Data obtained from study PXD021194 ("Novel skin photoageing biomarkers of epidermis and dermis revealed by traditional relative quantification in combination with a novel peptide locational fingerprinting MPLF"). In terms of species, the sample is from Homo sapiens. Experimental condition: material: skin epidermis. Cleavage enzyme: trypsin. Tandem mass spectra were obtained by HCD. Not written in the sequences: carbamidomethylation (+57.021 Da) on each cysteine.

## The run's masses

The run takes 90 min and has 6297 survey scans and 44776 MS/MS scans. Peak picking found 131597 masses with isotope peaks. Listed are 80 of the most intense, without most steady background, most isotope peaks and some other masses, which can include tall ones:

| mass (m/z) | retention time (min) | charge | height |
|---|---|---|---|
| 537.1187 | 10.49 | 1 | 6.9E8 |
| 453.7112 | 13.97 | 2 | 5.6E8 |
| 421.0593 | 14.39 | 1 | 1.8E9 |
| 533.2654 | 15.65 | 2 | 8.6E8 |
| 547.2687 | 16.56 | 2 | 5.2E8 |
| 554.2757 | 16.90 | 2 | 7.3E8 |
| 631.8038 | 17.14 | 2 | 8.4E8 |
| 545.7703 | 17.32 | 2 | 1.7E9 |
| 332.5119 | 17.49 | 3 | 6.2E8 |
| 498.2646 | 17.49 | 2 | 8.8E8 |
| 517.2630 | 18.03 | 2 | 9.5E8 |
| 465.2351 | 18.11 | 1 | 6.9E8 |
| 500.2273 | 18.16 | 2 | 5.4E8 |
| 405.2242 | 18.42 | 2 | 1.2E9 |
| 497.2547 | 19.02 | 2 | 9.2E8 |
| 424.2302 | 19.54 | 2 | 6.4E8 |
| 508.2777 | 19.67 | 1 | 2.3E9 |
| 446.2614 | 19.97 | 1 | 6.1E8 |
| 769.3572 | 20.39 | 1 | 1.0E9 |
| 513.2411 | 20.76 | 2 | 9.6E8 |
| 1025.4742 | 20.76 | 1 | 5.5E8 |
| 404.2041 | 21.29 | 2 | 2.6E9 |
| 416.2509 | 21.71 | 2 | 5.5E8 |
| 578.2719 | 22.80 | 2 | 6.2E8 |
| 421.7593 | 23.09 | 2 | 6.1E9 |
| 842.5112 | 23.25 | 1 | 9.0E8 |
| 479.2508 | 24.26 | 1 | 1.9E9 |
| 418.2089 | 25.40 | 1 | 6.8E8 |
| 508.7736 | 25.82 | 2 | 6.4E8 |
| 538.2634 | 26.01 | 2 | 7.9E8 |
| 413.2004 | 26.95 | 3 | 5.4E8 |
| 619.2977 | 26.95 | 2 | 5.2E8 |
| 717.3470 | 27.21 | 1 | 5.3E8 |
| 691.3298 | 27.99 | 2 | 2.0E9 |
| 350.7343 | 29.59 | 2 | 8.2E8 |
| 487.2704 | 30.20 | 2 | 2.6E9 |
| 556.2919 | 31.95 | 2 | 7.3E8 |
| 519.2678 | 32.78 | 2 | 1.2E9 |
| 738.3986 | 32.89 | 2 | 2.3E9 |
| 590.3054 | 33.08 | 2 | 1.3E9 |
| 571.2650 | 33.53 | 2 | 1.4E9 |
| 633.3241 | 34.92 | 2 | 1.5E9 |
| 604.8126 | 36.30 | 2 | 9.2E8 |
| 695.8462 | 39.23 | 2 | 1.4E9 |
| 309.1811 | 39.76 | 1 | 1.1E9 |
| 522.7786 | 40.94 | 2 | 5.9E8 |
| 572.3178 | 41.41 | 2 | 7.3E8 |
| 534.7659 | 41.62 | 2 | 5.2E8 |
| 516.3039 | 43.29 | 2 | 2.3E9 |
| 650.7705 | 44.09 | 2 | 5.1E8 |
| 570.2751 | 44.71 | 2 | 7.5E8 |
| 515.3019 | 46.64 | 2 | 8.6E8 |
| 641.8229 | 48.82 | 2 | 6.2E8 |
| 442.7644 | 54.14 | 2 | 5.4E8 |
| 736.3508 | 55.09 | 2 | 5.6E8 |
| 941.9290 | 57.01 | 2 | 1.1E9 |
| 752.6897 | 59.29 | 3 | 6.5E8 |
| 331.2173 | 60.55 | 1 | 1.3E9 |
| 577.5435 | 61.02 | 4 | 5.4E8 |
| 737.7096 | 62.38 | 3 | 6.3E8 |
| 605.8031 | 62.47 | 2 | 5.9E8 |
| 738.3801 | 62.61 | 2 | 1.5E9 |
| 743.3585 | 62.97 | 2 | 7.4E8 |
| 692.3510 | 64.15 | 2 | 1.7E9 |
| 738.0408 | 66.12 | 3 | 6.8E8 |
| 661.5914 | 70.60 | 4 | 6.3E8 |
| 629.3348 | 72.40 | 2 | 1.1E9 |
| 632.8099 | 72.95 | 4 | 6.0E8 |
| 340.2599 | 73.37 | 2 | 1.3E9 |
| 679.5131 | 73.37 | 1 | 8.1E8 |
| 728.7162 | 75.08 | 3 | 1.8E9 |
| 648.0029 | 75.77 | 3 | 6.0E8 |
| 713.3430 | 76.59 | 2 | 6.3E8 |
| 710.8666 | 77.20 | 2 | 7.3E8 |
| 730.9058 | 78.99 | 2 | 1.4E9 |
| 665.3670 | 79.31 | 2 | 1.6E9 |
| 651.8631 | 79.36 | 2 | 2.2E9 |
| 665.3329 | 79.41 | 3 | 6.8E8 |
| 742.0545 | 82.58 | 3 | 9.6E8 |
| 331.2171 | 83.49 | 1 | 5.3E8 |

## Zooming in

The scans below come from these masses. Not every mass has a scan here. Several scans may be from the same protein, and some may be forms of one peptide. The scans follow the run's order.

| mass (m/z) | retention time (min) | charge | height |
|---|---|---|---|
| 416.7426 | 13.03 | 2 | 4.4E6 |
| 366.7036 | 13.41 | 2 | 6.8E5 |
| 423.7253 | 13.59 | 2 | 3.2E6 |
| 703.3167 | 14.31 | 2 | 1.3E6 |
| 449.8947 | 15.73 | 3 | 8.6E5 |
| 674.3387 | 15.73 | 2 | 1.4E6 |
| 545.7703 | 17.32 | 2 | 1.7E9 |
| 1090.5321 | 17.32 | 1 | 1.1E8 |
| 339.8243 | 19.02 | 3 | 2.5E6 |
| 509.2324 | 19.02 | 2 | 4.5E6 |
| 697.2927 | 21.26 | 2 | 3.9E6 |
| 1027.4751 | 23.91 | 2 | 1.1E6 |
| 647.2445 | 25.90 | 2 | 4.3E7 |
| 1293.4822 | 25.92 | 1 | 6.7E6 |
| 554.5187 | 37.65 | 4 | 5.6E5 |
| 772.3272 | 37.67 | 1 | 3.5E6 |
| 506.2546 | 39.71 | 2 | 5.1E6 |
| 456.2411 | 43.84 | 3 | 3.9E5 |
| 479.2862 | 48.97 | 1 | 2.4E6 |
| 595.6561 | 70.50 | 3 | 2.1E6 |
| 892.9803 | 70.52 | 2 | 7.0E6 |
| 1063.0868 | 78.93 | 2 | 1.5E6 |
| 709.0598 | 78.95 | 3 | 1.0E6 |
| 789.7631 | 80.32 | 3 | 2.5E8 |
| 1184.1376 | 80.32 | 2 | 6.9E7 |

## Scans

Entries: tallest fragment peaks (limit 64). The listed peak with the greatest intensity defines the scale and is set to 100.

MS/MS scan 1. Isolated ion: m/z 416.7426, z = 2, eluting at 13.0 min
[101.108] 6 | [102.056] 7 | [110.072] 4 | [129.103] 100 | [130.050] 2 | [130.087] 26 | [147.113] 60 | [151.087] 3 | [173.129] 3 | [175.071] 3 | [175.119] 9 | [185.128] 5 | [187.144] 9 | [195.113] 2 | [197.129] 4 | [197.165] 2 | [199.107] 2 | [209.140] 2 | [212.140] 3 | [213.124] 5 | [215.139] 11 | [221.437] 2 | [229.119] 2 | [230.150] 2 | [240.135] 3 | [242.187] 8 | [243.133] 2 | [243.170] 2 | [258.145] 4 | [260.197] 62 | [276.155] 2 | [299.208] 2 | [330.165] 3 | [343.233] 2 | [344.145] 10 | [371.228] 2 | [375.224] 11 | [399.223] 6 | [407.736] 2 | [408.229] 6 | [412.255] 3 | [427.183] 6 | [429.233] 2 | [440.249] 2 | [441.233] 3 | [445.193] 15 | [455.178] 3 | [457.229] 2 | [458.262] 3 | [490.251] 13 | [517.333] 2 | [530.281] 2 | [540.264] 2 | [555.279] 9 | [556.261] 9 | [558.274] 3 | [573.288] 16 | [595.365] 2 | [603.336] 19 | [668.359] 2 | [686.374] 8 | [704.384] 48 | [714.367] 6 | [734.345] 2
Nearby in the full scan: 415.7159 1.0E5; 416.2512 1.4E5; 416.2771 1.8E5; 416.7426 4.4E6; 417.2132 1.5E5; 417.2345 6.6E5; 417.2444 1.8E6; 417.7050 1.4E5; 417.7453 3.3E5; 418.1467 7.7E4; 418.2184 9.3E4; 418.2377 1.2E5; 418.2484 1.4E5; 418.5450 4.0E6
Matches:
1) KTIDDLK | 0.99
Labelled peaks:
129.103: y1-H2O+
260.197: y2+
147.113: y1+
704.384: y6+
130.087: y1-NH3+
603.336: y5+
573.288: b5+
445.193: internal TIDD
490.251: y4+
215.139: internal TI
375.224: y3+
344.145: internal IDD
187.144: internal TI-CO
556.261: b5-NH3+
555.279: b5-H2O+
242.187: y2-H2O+
686.374: b6+
408.229: prec-NH3++
101.108: a1+
213.124: b2-NH3+
197.129: internal TI-H2O
458.262: b4+
212.140: b2-H2O+
441.233: b4-NH3+
330.165: internal TID
230.150: b2+
407.736: prec-H2O++
343.233: b3+
440.249: b4-H2O+
243.170: y2-NH3+
668.359: b6-H2O+
229.119: internal ID
457.229: internal IDDL

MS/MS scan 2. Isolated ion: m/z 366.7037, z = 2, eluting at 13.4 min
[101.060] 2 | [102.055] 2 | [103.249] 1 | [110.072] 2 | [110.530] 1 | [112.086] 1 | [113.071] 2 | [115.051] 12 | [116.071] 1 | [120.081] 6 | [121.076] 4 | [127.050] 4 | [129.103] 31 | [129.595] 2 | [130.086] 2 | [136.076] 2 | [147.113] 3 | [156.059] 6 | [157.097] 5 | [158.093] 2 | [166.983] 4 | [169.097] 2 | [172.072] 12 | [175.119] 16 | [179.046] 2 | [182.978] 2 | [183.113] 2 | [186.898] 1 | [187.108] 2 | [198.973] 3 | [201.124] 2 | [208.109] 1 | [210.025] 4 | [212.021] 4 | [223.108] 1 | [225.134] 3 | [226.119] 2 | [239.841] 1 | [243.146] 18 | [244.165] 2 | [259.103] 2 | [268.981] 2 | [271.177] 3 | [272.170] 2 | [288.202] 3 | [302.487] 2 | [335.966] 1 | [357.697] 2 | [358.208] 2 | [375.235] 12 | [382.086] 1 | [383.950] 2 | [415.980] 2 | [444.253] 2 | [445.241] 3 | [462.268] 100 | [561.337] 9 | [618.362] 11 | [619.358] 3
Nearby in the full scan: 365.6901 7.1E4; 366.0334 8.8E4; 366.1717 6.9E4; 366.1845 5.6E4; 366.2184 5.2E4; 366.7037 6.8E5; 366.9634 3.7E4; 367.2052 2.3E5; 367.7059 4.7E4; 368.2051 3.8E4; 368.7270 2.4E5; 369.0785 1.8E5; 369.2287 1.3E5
Matches:
1) GGGVSSLR | 0.99
Labelled peaks:
462.268: y4+
129.103: internal GV-CO
175.119: y1+
115.051: b2+
375.235: y3+
172.072: b3+
618.362: y6+
561.337: y5+
157.097: internal GV
271.177: y2-NH3+
445.241: y4-NH3+
288.202: y2+
272.170: y5-H2O++
357.697: prec-H2O++
444.253: y4-H2O+
158.093: y1-NH3+
187.108: internal VS
201.124: internal SL
183.113: internal SL-H2O
169.097: internal VS-H2O
358.208: y3-NH3+
112.086: imm R-NH3

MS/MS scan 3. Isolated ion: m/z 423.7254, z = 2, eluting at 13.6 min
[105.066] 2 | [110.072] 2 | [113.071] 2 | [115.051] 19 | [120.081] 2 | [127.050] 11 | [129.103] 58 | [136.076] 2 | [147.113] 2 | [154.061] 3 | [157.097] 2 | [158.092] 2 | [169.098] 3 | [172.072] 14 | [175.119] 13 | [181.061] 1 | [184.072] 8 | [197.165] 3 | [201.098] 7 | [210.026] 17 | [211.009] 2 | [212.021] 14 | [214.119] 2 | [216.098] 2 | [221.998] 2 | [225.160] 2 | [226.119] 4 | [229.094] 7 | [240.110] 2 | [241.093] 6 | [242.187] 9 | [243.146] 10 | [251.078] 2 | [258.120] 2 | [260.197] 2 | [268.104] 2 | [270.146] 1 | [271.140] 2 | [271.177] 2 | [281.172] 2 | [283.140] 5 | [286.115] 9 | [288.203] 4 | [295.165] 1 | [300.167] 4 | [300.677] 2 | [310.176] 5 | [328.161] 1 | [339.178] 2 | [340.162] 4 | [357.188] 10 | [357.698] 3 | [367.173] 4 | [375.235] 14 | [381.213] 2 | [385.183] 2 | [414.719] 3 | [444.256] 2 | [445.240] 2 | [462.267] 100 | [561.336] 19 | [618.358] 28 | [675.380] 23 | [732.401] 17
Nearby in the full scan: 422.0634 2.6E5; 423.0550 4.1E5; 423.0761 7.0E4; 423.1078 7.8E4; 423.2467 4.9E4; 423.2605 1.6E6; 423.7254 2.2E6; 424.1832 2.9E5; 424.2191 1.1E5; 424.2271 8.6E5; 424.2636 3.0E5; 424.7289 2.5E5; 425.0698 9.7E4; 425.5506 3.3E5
Relative to scan 2, the neutral mass is about 114.04 Da heavier. The peaks in common include that scan's b2+, b3+, y1+, y2+, y3+, y4+, y5+ and y6+.
Matches:
1) GGGGGVSSLR | 0.99
Labelled peaks:
462.267: y4+
129.103: internal GV-CO
618.358: y6+
675.380: y7+
561.336: y5+
115.051: b2+
732.401: y8+
172.072: b3+
375.235: y3+
175.119: y1+
357.188: a6+
286.115: b5+
229.094: b4+
201.098: a4+
288.203: y2+
367.173: b6-H2O+
414.719: prec-H2O++
357.698: y8-H2O++
154.061: b3-H2O+
268.104: b5-H2O+
271.177: y2-NH3+
445.240: y4-NH3+
258.120: a5+
281.172: y5++
444.256: y4-H2O+
158.092: y1-NH3+
271.140: internal GGGV
157.097: internal GV
214.119: internal GGV
385.183: b6+
300.677: y6-H2O++

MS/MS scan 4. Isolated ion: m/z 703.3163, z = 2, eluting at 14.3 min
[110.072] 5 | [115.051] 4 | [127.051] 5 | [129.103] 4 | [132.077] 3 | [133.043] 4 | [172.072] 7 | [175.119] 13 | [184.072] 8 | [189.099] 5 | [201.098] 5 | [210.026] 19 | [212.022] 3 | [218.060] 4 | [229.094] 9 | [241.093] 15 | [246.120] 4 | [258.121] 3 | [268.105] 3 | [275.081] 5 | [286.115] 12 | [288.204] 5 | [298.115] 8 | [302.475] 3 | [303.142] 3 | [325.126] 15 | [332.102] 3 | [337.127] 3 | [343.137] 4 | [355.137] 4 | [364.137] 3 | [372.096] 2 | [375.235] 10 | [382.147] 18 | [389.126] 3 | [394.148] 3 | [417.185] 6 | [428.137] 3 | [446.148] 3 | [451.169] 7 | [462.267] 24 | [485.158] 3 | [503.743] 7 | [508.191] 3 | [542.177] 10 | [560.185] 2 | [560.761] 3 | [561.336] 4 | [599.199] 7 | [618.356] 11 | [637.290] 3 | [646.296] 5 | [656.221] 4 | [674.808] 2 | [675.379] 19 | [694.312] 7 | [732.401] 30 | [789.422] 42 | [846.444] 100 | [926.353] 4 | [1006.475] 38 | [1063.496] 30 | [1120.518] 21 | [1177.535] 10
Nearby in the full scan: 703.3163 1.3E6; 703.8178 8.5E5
Relative to scan 3, this peptide measures about 559.18 Da heavier. The peaks in common include that scan's y1+, y2+, y3+, y4+, y5+, y6+, y7+ and y8+. Moved by the same mass, divided by the ion's charge: scan 3's y5++ to 560.761 (y13++ here).
Matches:
1) GGGGGGGCGGGGGVSSLR | 0.99
Labelled peaks:
846.444: y10+
789.422: y9+
1006.475: y11+
1063.496: y12+
732.401: y8+
462.267: y4+
1120.518: y13+
675.379: y7+
382.147: b7-H2O+
325.126: b6-H2O+
175.119: y1+
286.115: b5+
618.356: y6+
542.177: b8-H2O+
1177.535: y14+
375.235: y3+
229.094: b4+
599.199: b9-H2O+
503.743: y11++
172.072: b3+
694.312: prec-H2O++
201.098: a4+
646.296: y16++
288.204: y2+
275.081: internal GGC
561.336: y5+
218.060: internal GC
133.043: imm C(cam)
115.051: b2+
926.353: b14-H2O+
656.221: b10-H2O+
343.137: b6+
560.761: y13++
268.105: b5-H2O+
332.102: internal GGGC
258.121: a5+
637.290: y16-H2O++
560.185: b8+
674.808: y17++

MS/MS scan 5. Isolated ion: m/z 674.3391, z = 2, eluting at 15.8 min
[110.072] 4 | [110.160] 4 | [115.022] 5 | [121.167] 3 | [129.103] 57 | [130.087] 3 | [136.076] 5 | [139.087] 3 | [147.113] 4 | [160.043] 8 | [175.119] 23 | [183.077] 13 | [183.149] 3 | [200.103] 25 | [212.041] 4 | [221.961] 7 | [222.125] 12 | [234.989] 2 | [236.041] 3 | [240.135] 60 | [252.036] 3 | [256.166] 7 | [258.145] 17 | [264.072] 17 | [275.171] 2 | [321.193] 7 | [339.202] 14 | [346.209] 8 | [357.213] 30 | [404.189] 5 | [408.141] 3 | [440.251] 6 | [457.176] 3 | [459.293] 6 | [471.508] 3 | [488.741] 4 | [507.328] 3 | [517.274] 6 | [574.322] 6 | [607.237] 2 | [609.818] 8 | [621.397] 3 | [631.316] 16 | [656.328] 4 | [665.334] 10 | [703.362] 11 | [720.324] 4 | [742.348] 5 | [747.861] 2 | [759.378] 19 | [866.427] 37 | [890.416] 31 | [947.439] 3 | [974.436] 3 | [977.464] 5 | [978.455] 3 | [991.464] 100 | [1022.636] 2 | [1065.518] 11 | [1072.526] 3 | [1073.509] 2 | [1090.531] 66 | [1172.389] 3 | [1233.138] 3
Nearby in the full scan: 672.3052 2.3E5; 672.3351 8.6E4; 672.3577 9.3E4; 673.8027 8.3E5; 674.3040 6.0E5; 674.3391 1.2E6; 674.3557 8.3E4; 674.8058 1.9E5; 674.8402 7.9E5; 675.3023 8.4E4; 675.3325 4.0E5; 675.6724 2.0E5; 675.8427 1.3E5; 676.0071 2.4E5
Matches:
1) EKVTMQNLNDR | 0.99
Labelled peaks:
991.464: y8+
1090.531: y9+
240.135: b2-H2O+
890.416: y7+
357.213: b3+
175.119: y1+
759.378: y6+
258.145: b2+
631.316: y5+
339.202: b3-H2O+
665.334: prec-H2O++
609.818: y10++
440.251: b4-H2O+
517.274: y4+
742.348: y6-NH3+
404.189: y3+
974.436: y8-NH3+
1072.526: y9-H2O+
1073.509: y9-NH3+

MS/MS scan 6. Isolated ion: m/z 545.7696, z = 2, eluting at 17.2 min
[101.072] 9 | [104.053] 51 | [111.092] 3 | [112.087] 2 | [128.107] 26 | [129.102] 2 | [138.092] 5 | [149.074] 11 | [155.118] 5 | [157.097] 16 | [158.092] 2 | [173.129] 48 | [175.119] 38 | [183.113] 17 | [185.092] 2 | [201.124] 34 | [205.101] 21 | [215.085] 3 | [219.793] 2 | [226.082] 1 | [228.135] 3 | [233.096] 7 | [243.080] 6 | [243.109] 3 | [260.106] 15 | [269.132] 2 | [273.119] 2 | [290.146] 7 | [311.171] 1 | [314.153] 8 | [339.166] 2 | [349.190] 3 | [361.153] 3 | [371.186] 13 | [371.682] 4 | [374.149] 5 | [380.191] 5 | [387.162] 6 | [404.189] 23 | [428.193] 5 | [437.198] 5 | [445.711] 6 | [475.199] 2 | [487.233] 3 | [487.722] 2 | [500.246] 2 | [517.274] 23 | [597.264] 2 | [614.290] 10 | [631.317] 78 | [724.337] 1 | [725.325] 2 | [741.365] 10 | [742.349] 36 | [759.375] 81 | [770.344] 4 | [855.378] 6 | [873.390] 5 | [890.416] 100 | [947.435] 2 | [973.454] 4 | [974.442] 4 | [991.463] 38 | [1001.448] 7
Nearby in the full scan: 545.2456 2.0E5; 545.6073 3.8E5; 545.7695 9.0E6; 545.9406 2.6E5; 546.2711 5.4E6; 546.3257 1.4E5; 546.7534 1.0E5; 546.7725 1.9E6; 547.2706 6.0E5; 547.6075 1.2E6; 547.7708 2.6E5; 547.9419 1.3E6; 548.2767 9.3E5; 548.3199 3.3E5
Against scan 5, the neutral mass is about 257.14 Da lighter. Recurring here: scan 5's y1+, y3+, y4+, y5+, y6+, y7+ and y8+.
Matches:
1) VTMQNLNDR | 0.99
Labelled peaks:
890.416: y7+
759.375: y6+
631.317: y5+
104.053: imm M
173.129: a2+
991.463: y8+
175.119: y1+
742.349: y6-NH3+
201.124: b2+
404.189: y3+
517.274: y4+
205.101: internal TM-CO
183.113: b2-H2O+
260.106: internal MQ
371.186: y6-H2O++
614.290: y5-NH3+
741.365: y6-H2O+
101.072: imm Q
314.153: b3-H2O+
233.096: internal TM
290.146: y2+
387.162: y3-NH3+
445.711: y7++
380.191: y6++
374.149: internal MQN
873.390: y7-NH3+
437.198: y7-NH3++
973.454: y8-H2O+
974.442: y8-NH3+
361.153: internal TMQ
215.085: internal TM-H2O
487.233: y8-H2O++
228.135: internal NL
243.109: internal QN
273.119: y2-NH3+
158.092: y1-NH3+
500.246: y4-NH3+
112.087: imm R-NH3
475.199: internal TMQN
487.722: y8-NH3++

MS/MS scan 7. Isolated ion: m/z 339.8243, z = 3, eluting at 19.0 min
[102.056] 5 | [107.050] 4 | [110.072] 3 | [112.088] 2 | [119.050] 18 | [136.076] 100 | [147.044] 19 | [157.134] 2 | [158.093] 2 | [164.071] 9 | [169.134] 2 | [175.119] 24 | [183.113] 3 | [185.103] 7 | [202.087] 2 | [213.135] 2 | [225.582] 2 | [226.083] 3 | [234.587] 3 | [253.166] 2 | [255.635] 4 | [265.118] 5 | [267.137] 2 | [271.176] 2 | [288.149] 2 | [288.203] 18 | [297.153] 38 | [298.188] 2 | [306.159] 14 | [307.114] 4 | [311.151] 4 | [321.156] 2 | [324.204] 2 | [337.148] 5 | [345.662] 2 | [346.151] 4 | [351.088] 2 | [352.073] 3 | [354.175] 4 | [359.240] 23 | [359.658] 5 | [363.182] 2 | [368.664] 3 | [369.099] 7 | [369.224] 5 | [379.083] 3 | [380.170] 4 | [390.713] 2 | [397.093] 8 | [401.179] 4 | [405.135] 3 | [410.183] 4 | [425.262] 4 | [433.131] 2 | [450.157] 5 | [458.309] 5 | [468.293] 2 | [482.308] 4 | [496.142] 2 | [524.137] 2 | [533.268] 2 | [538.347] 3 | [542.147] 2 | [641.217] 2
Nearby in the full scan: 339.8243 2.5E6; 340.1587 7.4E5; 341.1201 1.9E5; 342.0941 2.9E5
Matches:
1) YENEVALR with an aluminium ion in place of three protons (+23.958 Da); the site is not settled | 0.90
Labelled peaks:
136.076: imm Y
297.153: y5-H2O++
175.119: y1+
359.240: y3+
288.203: y2+
306.159: y5++
397.093: internal ENE(al)
458.309: y4+
102.056: imm E
265.118: a2+
354.175: y6-H2O++
379.083: internal ENE(al)-H2O
112.088: imm R-NH3
158.093: y1-NH3+
271.176: y2-NH3+
363.182: y6++
641.217: b5-H2O+
542.147: b4-H2O+

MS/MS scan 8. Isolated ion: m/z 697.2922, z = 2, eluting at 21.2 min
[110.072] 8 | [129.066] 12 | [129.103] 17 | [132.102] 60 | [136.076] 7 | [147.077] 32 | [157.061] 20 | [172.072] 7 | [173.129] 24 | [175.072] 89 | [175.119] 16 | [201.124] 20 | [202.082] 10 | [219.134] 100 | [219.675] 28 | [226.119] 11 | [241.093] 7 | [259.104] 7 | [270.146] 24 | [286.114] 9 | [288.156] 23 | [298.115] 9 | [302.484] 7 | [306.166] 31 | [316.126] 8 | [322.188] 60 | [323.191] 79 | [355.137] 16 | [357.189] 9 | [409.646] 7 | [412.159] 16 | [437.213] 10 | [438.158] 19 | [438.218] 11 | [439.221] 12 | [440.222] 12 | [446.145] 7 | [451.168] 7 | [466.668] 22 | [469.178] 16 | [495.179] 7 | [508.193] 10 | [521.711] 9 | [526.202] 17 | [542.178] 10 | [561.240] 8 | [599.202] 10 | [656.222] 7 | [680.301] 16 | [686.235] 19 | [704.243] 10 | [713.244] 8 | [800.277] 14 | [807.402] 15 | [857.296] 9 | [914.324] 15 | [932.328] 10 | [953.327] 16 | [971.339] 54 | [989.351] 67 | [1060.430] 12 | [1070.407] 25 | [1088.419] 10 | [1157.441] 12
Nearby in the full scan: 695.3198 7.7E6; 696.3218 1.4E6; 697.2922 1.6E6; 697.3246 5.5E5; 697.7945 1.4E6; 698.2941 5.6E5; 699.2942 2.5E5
Matches:
1) SGGGGGGGGCGGGGGVSSL | 0.99
Labelled peaks:
219.134: y2+
175.072: internal SS
989.351: b15+
132.102: y1+
971.339: b15-H2O+
147.077: internal SS-CO
306.166: y3+
1070.407: b16-H2O+
288.156: y3-H2O+
201.124: y2-H2O+
157.061: internal SS-H2O
686.235: b10-H2O+
526.202: b9-H2O+
412.159: b7-H2O+
355.137: b6-H2O+
469.178: b8-H2O+
914.324: b14-H2O+
800.277: b12-H2O+
1060.430: a16+
1157.441: b17-H2O+
1088.419: b16+
202.082: b3+
704.243: b10+
932.328: b14+
298.115: b5-H2O+
857.296: b13-H2O+
316.126: b5+
259.104: b4+
241.093: b4-H2O+
172.072: internal GGG

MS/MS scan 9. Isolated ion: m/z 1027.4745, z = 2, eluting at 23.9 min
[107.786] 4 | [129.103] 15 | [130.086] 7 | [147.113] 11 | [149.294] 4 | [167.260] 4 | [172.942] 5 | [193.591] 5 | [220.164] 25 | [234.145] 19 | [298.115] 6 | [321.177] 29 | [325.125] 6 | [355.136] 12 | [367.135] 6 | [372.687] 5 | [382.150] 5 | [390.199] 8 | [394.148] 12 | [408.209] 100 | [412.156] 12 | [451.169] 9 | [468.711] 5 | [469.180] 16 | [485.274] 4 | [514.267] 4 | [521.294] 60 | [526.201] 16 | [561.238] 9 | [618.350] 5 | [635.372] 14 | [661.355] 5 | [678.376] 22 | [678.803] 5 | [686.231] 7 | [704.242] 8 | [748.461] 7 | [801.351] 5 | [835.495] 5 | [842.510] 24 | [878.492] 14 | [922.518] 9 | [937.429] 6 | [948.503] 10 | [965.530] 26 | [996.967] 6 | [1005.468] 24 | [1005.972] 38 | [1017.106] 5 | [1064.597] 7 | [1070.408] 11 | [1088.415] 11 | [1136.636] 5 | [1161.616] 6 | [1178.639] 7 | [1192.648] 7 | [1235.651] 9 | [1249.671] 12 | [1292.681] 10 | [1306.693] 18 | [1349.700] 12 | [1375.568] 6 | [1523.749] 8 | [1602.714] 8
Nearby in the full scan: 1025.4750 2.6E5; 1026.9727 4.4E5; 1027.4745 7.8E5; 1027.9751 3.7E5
Matches:
1) SGGGGGGGGCGGGGGVSSLRISSSK selected as M+2 | 0.90
Labelled peaks:
408.209: y4+
521.294: y5+
321.177: y3+
234.145: y2+
526.201: b9-H2O+
469.180: b8-H2O+
129.103: y1-H2O+
412.156: b7-H2O+
355.136: b6-H2O+
1070.408: b16-H2O+
1088.415: b16+
147.113: y1+
704.242: b10+
390.199: y4-H2O+
686.231: b10-H2O+
130.086: y1-NH3+
298.115: b5-H2O+
1375.568: b19+

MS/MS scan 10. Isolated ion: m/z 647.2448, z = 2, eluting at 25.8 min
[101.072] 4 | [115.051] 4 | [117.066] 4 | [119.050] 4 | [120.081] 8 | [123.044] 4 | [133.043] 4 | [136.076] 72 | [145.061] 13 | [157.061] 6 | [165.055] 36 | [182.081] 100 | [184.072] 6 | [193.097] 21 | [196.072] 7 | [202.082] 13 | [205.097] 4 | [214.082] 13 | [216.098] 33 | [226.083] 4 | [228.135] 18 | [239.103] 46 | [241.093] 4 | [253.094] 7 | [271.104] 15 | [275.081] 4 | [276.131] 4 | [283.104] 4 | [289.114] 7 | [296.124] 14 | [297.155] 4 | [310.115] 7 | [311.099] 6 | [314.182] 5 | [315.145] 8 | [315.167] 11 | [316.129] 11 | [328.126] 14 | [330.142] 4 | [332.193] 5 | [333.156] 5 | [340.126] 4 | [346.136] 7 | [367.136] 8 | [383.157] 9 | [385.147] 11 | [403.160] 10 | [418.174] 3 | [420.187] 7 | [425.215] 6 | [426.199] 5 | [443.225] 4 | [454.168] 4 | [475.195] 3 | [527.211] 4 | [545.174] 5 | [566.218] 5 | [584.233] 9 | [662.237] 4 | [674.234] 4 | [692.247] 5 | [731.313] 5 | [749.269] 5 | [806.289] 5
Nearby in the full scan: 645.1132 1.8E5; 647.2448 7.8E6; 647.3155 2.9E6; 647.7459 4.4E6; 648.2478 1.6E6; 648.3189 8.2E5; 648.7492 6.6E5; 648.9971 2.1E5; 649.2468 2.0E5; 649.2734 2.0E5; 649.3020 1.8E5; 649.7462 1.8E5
Matches:
1) GSSGGGCFGGSSGGY | 0.99
Labelled peaks:
182.081: y1+
136.076: imm Y
239.103: y2+
271.104: b4-H2O+
296.124: y3+
328.126: b5-H2O+
202.082: internal SGG
214.082: b3-H2O+
145.061: b2+
385.147: b6-H2O+
403.160: b6+
584.233: y7+
383.157: y4+
120.081: imm F
289.114: b4+
346.136: b5+
184.072: internal SGG-H2O
545.174: b7-H2O+
566.218: y7-H2O+
692.247: b8-H2O+
749.269: b9-H2O+
806.289: b10-H2O+
133.043: imm C(cam)
205.097: internal FG
527.211: y6+
117.066: a2+
275.081: internal GGC
115.051: internal GG

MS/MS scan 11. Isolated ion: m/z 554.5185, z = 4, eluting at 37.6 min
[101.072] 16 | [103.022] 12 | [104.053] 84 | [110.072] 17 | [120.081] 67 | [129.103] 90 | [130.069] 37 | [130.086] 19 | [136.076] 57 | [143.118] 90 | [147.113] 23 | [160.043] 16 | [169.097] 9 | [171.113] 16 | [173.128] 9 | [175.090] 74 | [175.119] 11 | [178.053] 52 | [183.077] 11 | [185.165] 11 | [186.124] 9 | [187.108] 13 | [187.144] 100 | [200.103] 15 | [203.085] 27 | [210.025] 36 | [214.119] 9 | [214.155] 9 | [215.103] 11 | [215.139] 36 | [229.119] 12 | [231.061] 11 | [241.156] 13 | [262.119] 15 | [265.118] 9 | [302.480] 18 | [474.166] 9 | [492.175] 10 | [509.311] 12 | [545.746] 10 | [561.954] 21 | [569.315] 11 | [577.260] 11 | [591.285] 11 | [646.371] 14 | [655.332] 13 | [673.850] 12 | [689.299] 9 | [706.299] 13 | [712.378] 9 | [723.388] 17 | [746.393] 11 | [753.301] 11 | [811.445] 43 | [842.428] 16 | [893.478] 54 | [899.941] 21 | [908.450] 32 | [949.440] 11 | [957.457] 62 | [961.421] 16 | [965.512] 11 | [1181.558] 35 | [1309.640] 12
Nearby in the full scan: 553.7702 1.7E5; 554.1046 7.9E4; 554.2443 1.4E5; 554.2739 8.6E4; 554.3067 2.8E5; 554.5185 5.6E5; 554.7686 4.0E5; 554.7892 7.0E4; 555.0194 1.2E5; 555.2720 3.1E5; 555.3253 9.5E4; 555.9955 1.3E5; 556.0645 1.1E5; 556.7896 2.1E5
Matches:
1) MAVDDFNLKYENEHSFKK | 0.99
Labelled peaks:
129.103: y1-H2O+
104.053: imm M
175.090: a2+
120.081: imm F
957.457: y15++
136.076: imm Y
1181.558: y9+
203.085: b2+
147.113: y1+
561.954: y13+++
899.941: y14++
130.086: y1-NH3+
110.072: imm H
842.428: y13++
646.371: y5+
655.332: y10++
509.311: y4+
591.285: y9++
492.175: internal DDFN

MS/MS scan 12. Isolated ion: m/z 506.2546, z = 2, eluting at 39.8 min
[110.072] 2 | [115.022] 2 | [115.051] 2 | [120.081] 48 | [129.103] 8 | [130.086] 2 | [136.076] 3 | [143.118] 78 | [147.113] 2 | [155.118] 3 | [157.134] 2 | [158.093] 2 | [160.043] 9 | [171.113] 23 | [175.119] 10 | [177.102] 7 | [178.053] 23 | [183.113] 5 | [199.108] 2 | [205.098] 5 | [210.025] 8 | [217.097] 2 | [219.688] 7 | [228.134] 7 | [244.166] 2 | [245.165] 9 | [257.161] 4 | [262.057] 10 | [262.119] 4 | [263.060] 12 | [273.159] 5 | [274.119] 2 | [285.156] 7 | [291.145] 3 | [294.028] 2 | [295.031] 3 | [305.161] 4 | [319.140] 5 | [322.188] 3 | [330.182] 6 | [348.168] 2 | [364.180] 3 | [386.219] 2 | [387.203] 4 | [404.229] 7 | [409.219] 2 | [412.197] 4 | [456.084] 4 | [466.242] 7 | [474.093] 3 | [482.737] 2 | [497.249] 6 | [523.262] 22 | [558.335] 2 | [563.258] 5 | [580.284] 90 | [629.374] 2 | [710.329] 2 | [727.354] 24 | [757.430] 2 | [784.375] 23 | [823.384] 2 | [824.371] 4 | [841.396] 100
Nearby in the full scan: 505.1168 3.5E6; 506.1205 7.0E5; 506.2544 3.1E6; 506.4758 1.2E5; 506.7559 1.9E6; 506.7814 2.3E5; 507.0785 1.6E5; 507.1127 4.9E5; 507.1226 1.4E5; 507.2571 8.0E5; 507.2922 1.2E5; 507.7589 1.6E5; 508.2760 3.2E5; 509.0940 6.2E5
Matches:
1) GLGGFGGGSFR | 0.99
Labelled peaks:
841.396: y9+
580.284: y6+
143.118: a2+
120.081: imm F
727.354: y7+
171.113: b2+
784.375: y8+
523.262: y5+
175.119: y1+
228.134: b3+
177.102: internal GF-CO
285.156: b4+
466.242: y4+
497.249: prec-H2O++
319.140: internal GGFG
205.098: internal GF
563.258: y6-NH3+
262.119: internal GGF
412.197: y9-H2O++
824.371: y9-NH3+
305.161: y2-NH3+
257.161: a4+
364.180: y7++
322.188: y2+
823.384: y9-H2O+
710.329: y7-NH3+
409.219: y3+
115.051: internal GG
158.093: y1-NH3+

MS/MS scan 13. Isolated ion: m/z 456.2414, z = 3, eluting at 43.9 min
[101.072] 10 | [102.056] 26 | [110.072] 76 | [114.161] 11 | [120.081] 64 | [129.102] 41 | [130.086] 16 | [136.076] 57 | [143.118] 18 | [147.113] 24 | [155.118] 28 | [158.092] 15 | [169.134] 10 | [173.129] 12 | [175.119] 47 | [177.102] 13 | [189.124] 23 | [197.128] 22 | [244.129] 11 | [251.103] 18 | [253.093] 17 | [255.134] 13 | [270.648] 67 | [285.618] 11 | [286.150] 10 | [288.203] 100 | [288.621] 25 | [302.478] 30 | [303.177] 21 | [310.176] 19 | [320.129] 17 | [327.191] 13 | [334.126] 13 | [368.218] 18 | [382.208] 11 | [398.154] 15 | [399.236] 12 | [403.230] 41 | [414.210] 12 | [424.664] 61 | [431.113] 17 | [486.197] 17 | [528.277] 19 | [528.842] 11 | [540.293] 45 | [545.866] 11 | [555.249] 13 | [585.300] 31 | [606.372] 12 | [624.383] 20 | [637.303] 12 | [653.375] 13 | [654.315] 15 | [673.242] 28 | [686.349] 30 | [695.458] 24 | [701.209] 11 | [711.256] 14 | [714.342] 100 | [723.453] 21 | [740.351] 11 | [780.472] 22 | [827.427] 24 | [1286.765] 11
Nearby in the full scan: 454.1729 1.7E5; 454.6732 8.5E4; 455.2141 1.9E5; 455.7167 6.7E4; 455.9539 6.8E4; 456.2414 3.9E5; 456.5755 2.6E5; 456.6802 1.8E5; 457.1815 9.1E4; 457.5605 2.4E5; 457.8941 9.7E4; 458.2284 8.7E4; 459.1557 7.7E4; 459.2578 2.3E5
Matches:
1) (fo)-RTLEGELHDLR | 0.65
2) RT(fo)LEGELHDLR | 0.15
3) another sequence or form | 0.20
Labelled peaks (top candidate):
288.203: y2+
714.342: b6+
110.072: imm H
270.648: y4++
175.119: y1+
540.293: y4+
403.230: y3+
585.300: b5+
686.349: a6+
102.056: imm E
827.427: b7+
528.277: b4+
158.092: y1-NH3+
653.375: y5+
327.191: y5++
399.236: b3+
382.208: b3-NH3+
286.150: b2+

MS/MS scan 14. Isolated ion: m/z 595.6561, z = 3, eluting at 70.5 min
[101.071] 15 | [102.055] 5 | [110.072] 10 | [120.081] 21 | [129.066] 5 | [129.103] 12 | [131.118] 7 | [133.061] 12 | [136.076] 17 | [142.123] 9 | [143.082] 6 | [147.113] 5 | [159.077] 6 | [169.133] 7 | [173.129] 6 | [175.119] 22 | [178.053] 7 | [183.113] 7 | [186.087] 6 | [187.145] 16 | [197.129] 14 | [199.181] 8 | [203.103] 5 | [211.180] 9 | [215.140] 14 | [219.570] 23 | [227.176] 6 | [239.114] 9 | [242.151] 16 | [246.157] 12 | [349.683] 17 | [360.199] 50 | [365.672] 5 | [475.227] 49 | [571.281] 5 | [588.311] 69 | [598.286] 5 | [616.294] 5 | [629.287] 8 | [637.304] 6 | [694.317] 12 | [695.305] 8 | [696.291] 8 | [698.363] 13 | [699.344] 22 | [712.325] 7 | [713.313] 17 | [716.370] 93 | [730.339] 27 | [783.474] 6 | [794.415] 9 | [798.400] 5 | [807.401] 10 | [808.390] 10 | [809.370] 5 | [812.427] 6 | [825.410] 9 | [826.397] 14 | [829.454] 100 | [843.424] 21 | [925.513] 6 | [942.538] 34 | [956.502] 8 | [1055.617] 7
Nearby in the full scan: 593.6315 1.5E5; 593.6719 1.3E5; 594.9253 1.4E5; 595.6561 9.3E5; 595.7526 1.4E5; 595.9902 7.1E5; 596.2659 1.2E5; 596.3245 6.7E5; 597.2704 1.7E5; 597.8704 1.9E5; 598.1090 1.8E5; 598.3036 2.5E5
Matches:
1) LTTDNANILLQIDNAR | 0.99
Labelled peaks:
829.454: y7+
716.370: y6+
588.311: y5+
360.199: y3+
475.227: y4+
942.538: y8+
730.339: b7+
175.119: y1+
699.344: y6-NH3+
843.424: b8+
713.313: b7-NH3+
349.683: y6-H2O++
187.145: a2+
242.151: internal LQ
101.071: imm Q
826.397: b8-NH3+
197.129: b2-H2O+
215.140: b2+
698.363: y6-H2O+
246.157: y2+
825.410: b8-H2O+
956.502: b9+
199.181: internal IL-CO
712.325: b7-H2O+
1055.617: y9+
925.513: y8-NH3+
186.087: internal NA
227.176: internal IL
812.427: y7-NH3+
571.281: y5-NH3+
598.286: b6-H2O+
616.294: b6+
203.103: internal TT

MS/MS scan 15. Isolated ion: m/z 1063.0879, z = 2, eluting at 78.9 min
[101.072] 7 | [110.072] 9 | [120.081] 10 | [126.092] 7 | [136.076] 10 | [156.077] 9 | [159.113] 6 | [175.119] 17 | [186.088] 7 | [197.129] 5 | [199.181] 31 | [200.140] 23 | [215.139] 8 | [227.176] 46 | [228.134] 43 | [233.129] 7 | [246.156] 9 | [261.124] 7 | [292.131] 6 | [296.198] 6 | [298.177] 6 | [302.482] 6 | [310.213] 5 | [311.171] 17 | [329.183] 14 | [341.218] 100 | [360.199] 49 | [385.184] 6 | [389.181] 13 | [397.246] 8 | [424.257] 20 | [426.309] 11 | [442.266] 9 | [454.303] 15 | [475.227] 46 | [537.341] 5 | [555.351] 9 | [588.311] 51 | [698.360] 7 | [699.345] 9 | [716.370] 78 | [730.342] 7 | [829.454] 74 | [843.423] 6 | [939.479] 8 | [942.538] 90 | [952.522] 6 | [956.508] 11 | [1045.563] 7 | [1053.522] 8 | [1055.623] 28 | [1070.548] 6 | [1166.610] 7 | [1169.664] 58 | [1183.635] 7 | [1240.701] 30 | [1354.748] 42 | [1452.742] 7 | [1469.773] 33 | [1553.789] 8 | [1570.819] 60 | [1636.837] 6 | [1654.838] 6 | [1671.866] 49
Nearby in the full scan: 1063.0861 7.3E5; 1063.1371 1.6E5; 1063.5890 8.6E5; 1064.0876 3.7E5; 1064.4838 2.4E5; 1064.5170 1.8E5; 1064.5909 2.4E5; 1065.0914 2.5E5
Compared with scan 14, the neutral mass is about 340.21 Da heavier. Shared peaks include that scan's y2+, y3+, y4+, y5+, y6+, y7+, y8+ and y9+. Moved by the same mass: that scan's b2+ to 555.351 (b5+ here), b6+ to 956.508 (b9+ here), b7+ to 1070.548 (b10+ here), b8+ to 1183.635 (b11+ here).
Matches:
1) ILNLTTDNANILLQIDNAR | 0.99
Labelled peaks:
341.218: b3+
942.538: y8+
716.370: y6+
829.454: y7+
1570.819: y14+
1169.664: y10+
588.311: y5+
360.199: y3+
1671.866: y15+
227.176: b2+
475.227: y4+
228.134: internal LN
1354.748: y12+
1469.773: y13+
199.181: a2+
1240.701: y11+
1055.623: y9+
200.140: internal LN-CO
311.171: internal NLT-H2O
175.119: y1+
454.303: b4+
329.183: internal NLT
426.309: a4+
956.508: b9+
246.156: y2+
442.266: internal LNLT
699.345: y6-NH3+
555.351: b5+
1053.522: b10-NH3+
1553.789: y14-NH3+
939.479: b9-NH3+
215.139: internal LT
186.088: internal NA
1183.635: b11+
698.360: y6-H2O+
1452.742: y13-NH3+
101.072: imm Q
1166.610: b11-NH3+
1654.838: y15-NH3+
1070.548: b10+
537.341: b5-H2O+
197.129: internal LT-H2O

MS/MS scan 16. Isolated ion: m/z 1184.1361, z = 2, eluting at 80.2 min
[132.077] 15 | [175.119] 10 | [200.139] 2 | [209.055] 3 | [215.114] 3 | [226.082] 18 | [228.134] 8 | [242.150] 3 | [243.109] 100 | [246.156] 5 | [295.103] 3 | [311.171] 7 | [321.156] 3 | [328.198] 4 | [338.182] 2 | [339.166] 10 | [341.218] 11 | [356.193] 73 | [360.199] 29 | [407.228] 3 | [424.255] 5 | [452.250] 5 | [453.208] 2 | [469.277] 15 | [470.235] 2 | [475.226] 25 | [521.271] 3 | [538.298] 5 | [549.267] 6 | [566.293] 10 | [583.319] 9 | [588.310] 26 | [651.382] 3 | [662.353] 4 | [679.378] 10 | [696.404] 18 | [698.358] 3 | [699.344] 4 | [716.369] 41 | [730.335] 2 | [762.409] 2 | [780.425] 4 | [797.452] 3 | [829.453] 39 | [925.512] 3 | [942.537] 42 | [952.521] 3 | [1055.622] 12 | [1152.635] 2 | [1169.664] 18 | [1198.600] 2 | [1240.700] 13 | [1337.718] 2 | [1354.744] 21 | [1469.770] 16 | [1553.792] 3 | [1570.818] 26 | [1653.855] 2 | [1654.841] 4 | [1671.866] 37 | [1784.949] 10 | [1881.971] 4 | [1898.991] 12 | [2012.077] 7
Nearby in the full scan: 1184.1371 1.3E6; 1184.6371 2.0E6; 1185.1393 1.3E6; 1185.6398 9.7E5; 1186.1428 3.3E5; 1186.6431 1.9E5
Compared with scan 15, the neutral mass is about 242.10 Da heavier. Recurring here: that scan's y8+, y9+, y10+, y11+, y12+, y13+, y14+ and y15+. Shifted by that mass: that scan's b2+ to 469.277 (b4+ here), b3+ to 583.319 (b5+ here), b4+ to 696.404 (b6+ here), b5+ to 797.452 (b7+ here), b9+ to 1198.600 (b11+ here).
Matches:
1) NQILNLTTDNANILLQIDNAR | 0.99
Labelled peaks:
243.109: b2+
356.193: b3+
942.537: y8+
716.369: y6+
829.453: y7+
1671.866: y15+
360.199: y3+
588.310: y5+
1570.818: y14+
475.226: y4+
1354.744: y12+
1169.664: y10+
696.404: b6+
226.082: b2-NH3+
1469.770: y13+
469.277: b4+
1240.700: y11+
1898.991: y17+
1055.622: y9+
341.218: internal ILN
339.166: b3-NH3+
566.293: b5-NH3+
1784.949: y16+
175.119: y1+
679.378: b6-NH3+
583.319: b5+
228.134: internal LN
2012.077: y18+
452.250: b4-NH3+
246.156: y2+
780.425: b7-NH3+
1654.841: y15-NH3+
328.198: a3+
699.344: y6-NH3+
1881.971: y17-NH3+
698.358: y6-H2O+
242.150: internal QI
797.452: b7+
1553.792: y14-NH3+
925.512: y8-NH3+
215.114: a2+
1337.718: y12-NH3+
1653.855: y15-H2O+
338.182: b3-H2O+
200.139: internal LN-CO
1152.635: y10-NH3+
1198.600: b11+

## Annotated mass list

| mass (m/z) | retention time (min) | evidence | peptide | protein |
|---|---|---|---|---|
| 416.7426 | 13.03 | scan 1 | KTIDDLK | KRT10 (or a close relative) |
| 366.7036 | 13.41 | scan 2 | GGGVSSLR | KRT10 (or a close relative) |
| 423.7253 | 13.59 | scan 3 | GGGGGVSSLR | KRT10 (or a close relative) |
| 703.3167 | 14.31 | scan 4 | GGGGGGGCGGGGGVSSLR | KRT10 (or a close relative) |
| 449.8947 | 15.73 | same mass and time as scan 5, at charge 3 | EKVTMQNLNDR | KRT10 (or a close relative) |
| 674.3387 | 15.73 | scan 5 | EKVTMQNLNDR | KRT10 (or a close relative) |
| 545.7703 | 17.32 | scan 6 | VTMQNLNDR | KRT10 (or a close relative) |
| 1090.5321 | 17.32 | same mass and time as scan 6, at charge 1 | VTMQNLNDR | KRT10 (or a close relative) |
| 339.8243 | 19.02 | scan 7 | YENEVALR plus an aluminium ion in place of three protons (+23.958 Da), site not determined | KRT10 (or a close relative) |
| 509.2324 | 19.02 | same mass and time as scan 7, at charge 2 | YENEVALR, carrying an aluminium ion in place of three protons (+23.958 Da) at an undetermined site | KRT10 (or a close relative) |
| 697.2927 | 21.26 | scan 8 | SGGGGGGGGCGGGGGVSSL | KRT10 (or a close relative) |
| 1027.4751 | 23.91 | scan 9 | SGGGGGGGGCGGGGGVSSLRISSSK selected as M+2 | KRT10 (or a close relative) |
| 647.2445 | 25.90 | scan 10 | GSSGGGCFGGSSGGY | KRT10 (or a close relative) |
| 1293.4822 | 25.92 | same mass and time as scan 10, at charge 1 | GSSGGGCFGGSSGGY | KRT10 (or a close relative) |
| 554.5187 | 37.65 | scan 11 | MAVDDFNLKYENEHSFKK | KRT23 (or a close relative) |
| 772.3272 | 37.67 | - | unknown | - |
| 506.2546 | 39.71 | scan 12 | GLGGFGGGSFR | KRT10 (or a close relative) |
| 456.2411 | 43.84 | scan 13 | (fo)-RTLEGELHDLR (site uncertain) | LMNA |
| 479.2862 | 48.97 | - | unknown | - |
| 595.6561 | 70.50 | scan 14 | LTTDNANILLQIDNAR | KRT10 (or a close relative) |
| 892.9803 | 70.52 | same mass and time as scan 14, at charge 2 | LTTDNANILLQIDNAR | KRT10 (or a close relative) |
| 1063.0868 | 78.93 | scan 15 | ILNLTTDNANILLQIDNAR | KRT10 (or a close relative) |
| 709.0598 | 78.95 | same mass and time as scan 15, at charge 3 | ILNLTTDNANILLQIDNAR | KRT10 (or a close relative) |
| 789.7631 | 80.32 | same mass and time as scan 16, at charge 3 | NQILNLTTDNANILLQIDNAR | KRT10 (or a close relative) |
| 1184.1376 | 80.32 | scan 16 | NQILNLTTDNANILLQIDNAR | KRT10 (or a close relative) |

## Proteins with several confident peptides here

- Scans 1, 2, 3, 4, 5, 6, 7, 8, 9, 10, 12, 14, 15 and 16: 14 peptides of Keratin, type I cytoskeletal 10 (KRT10, P13645). These scans cover residues 16-40, 60-74, 76-86, 146-156, 201-228 and 238-245 of its 584 residues. 3 of the peptides could also come from a close relative.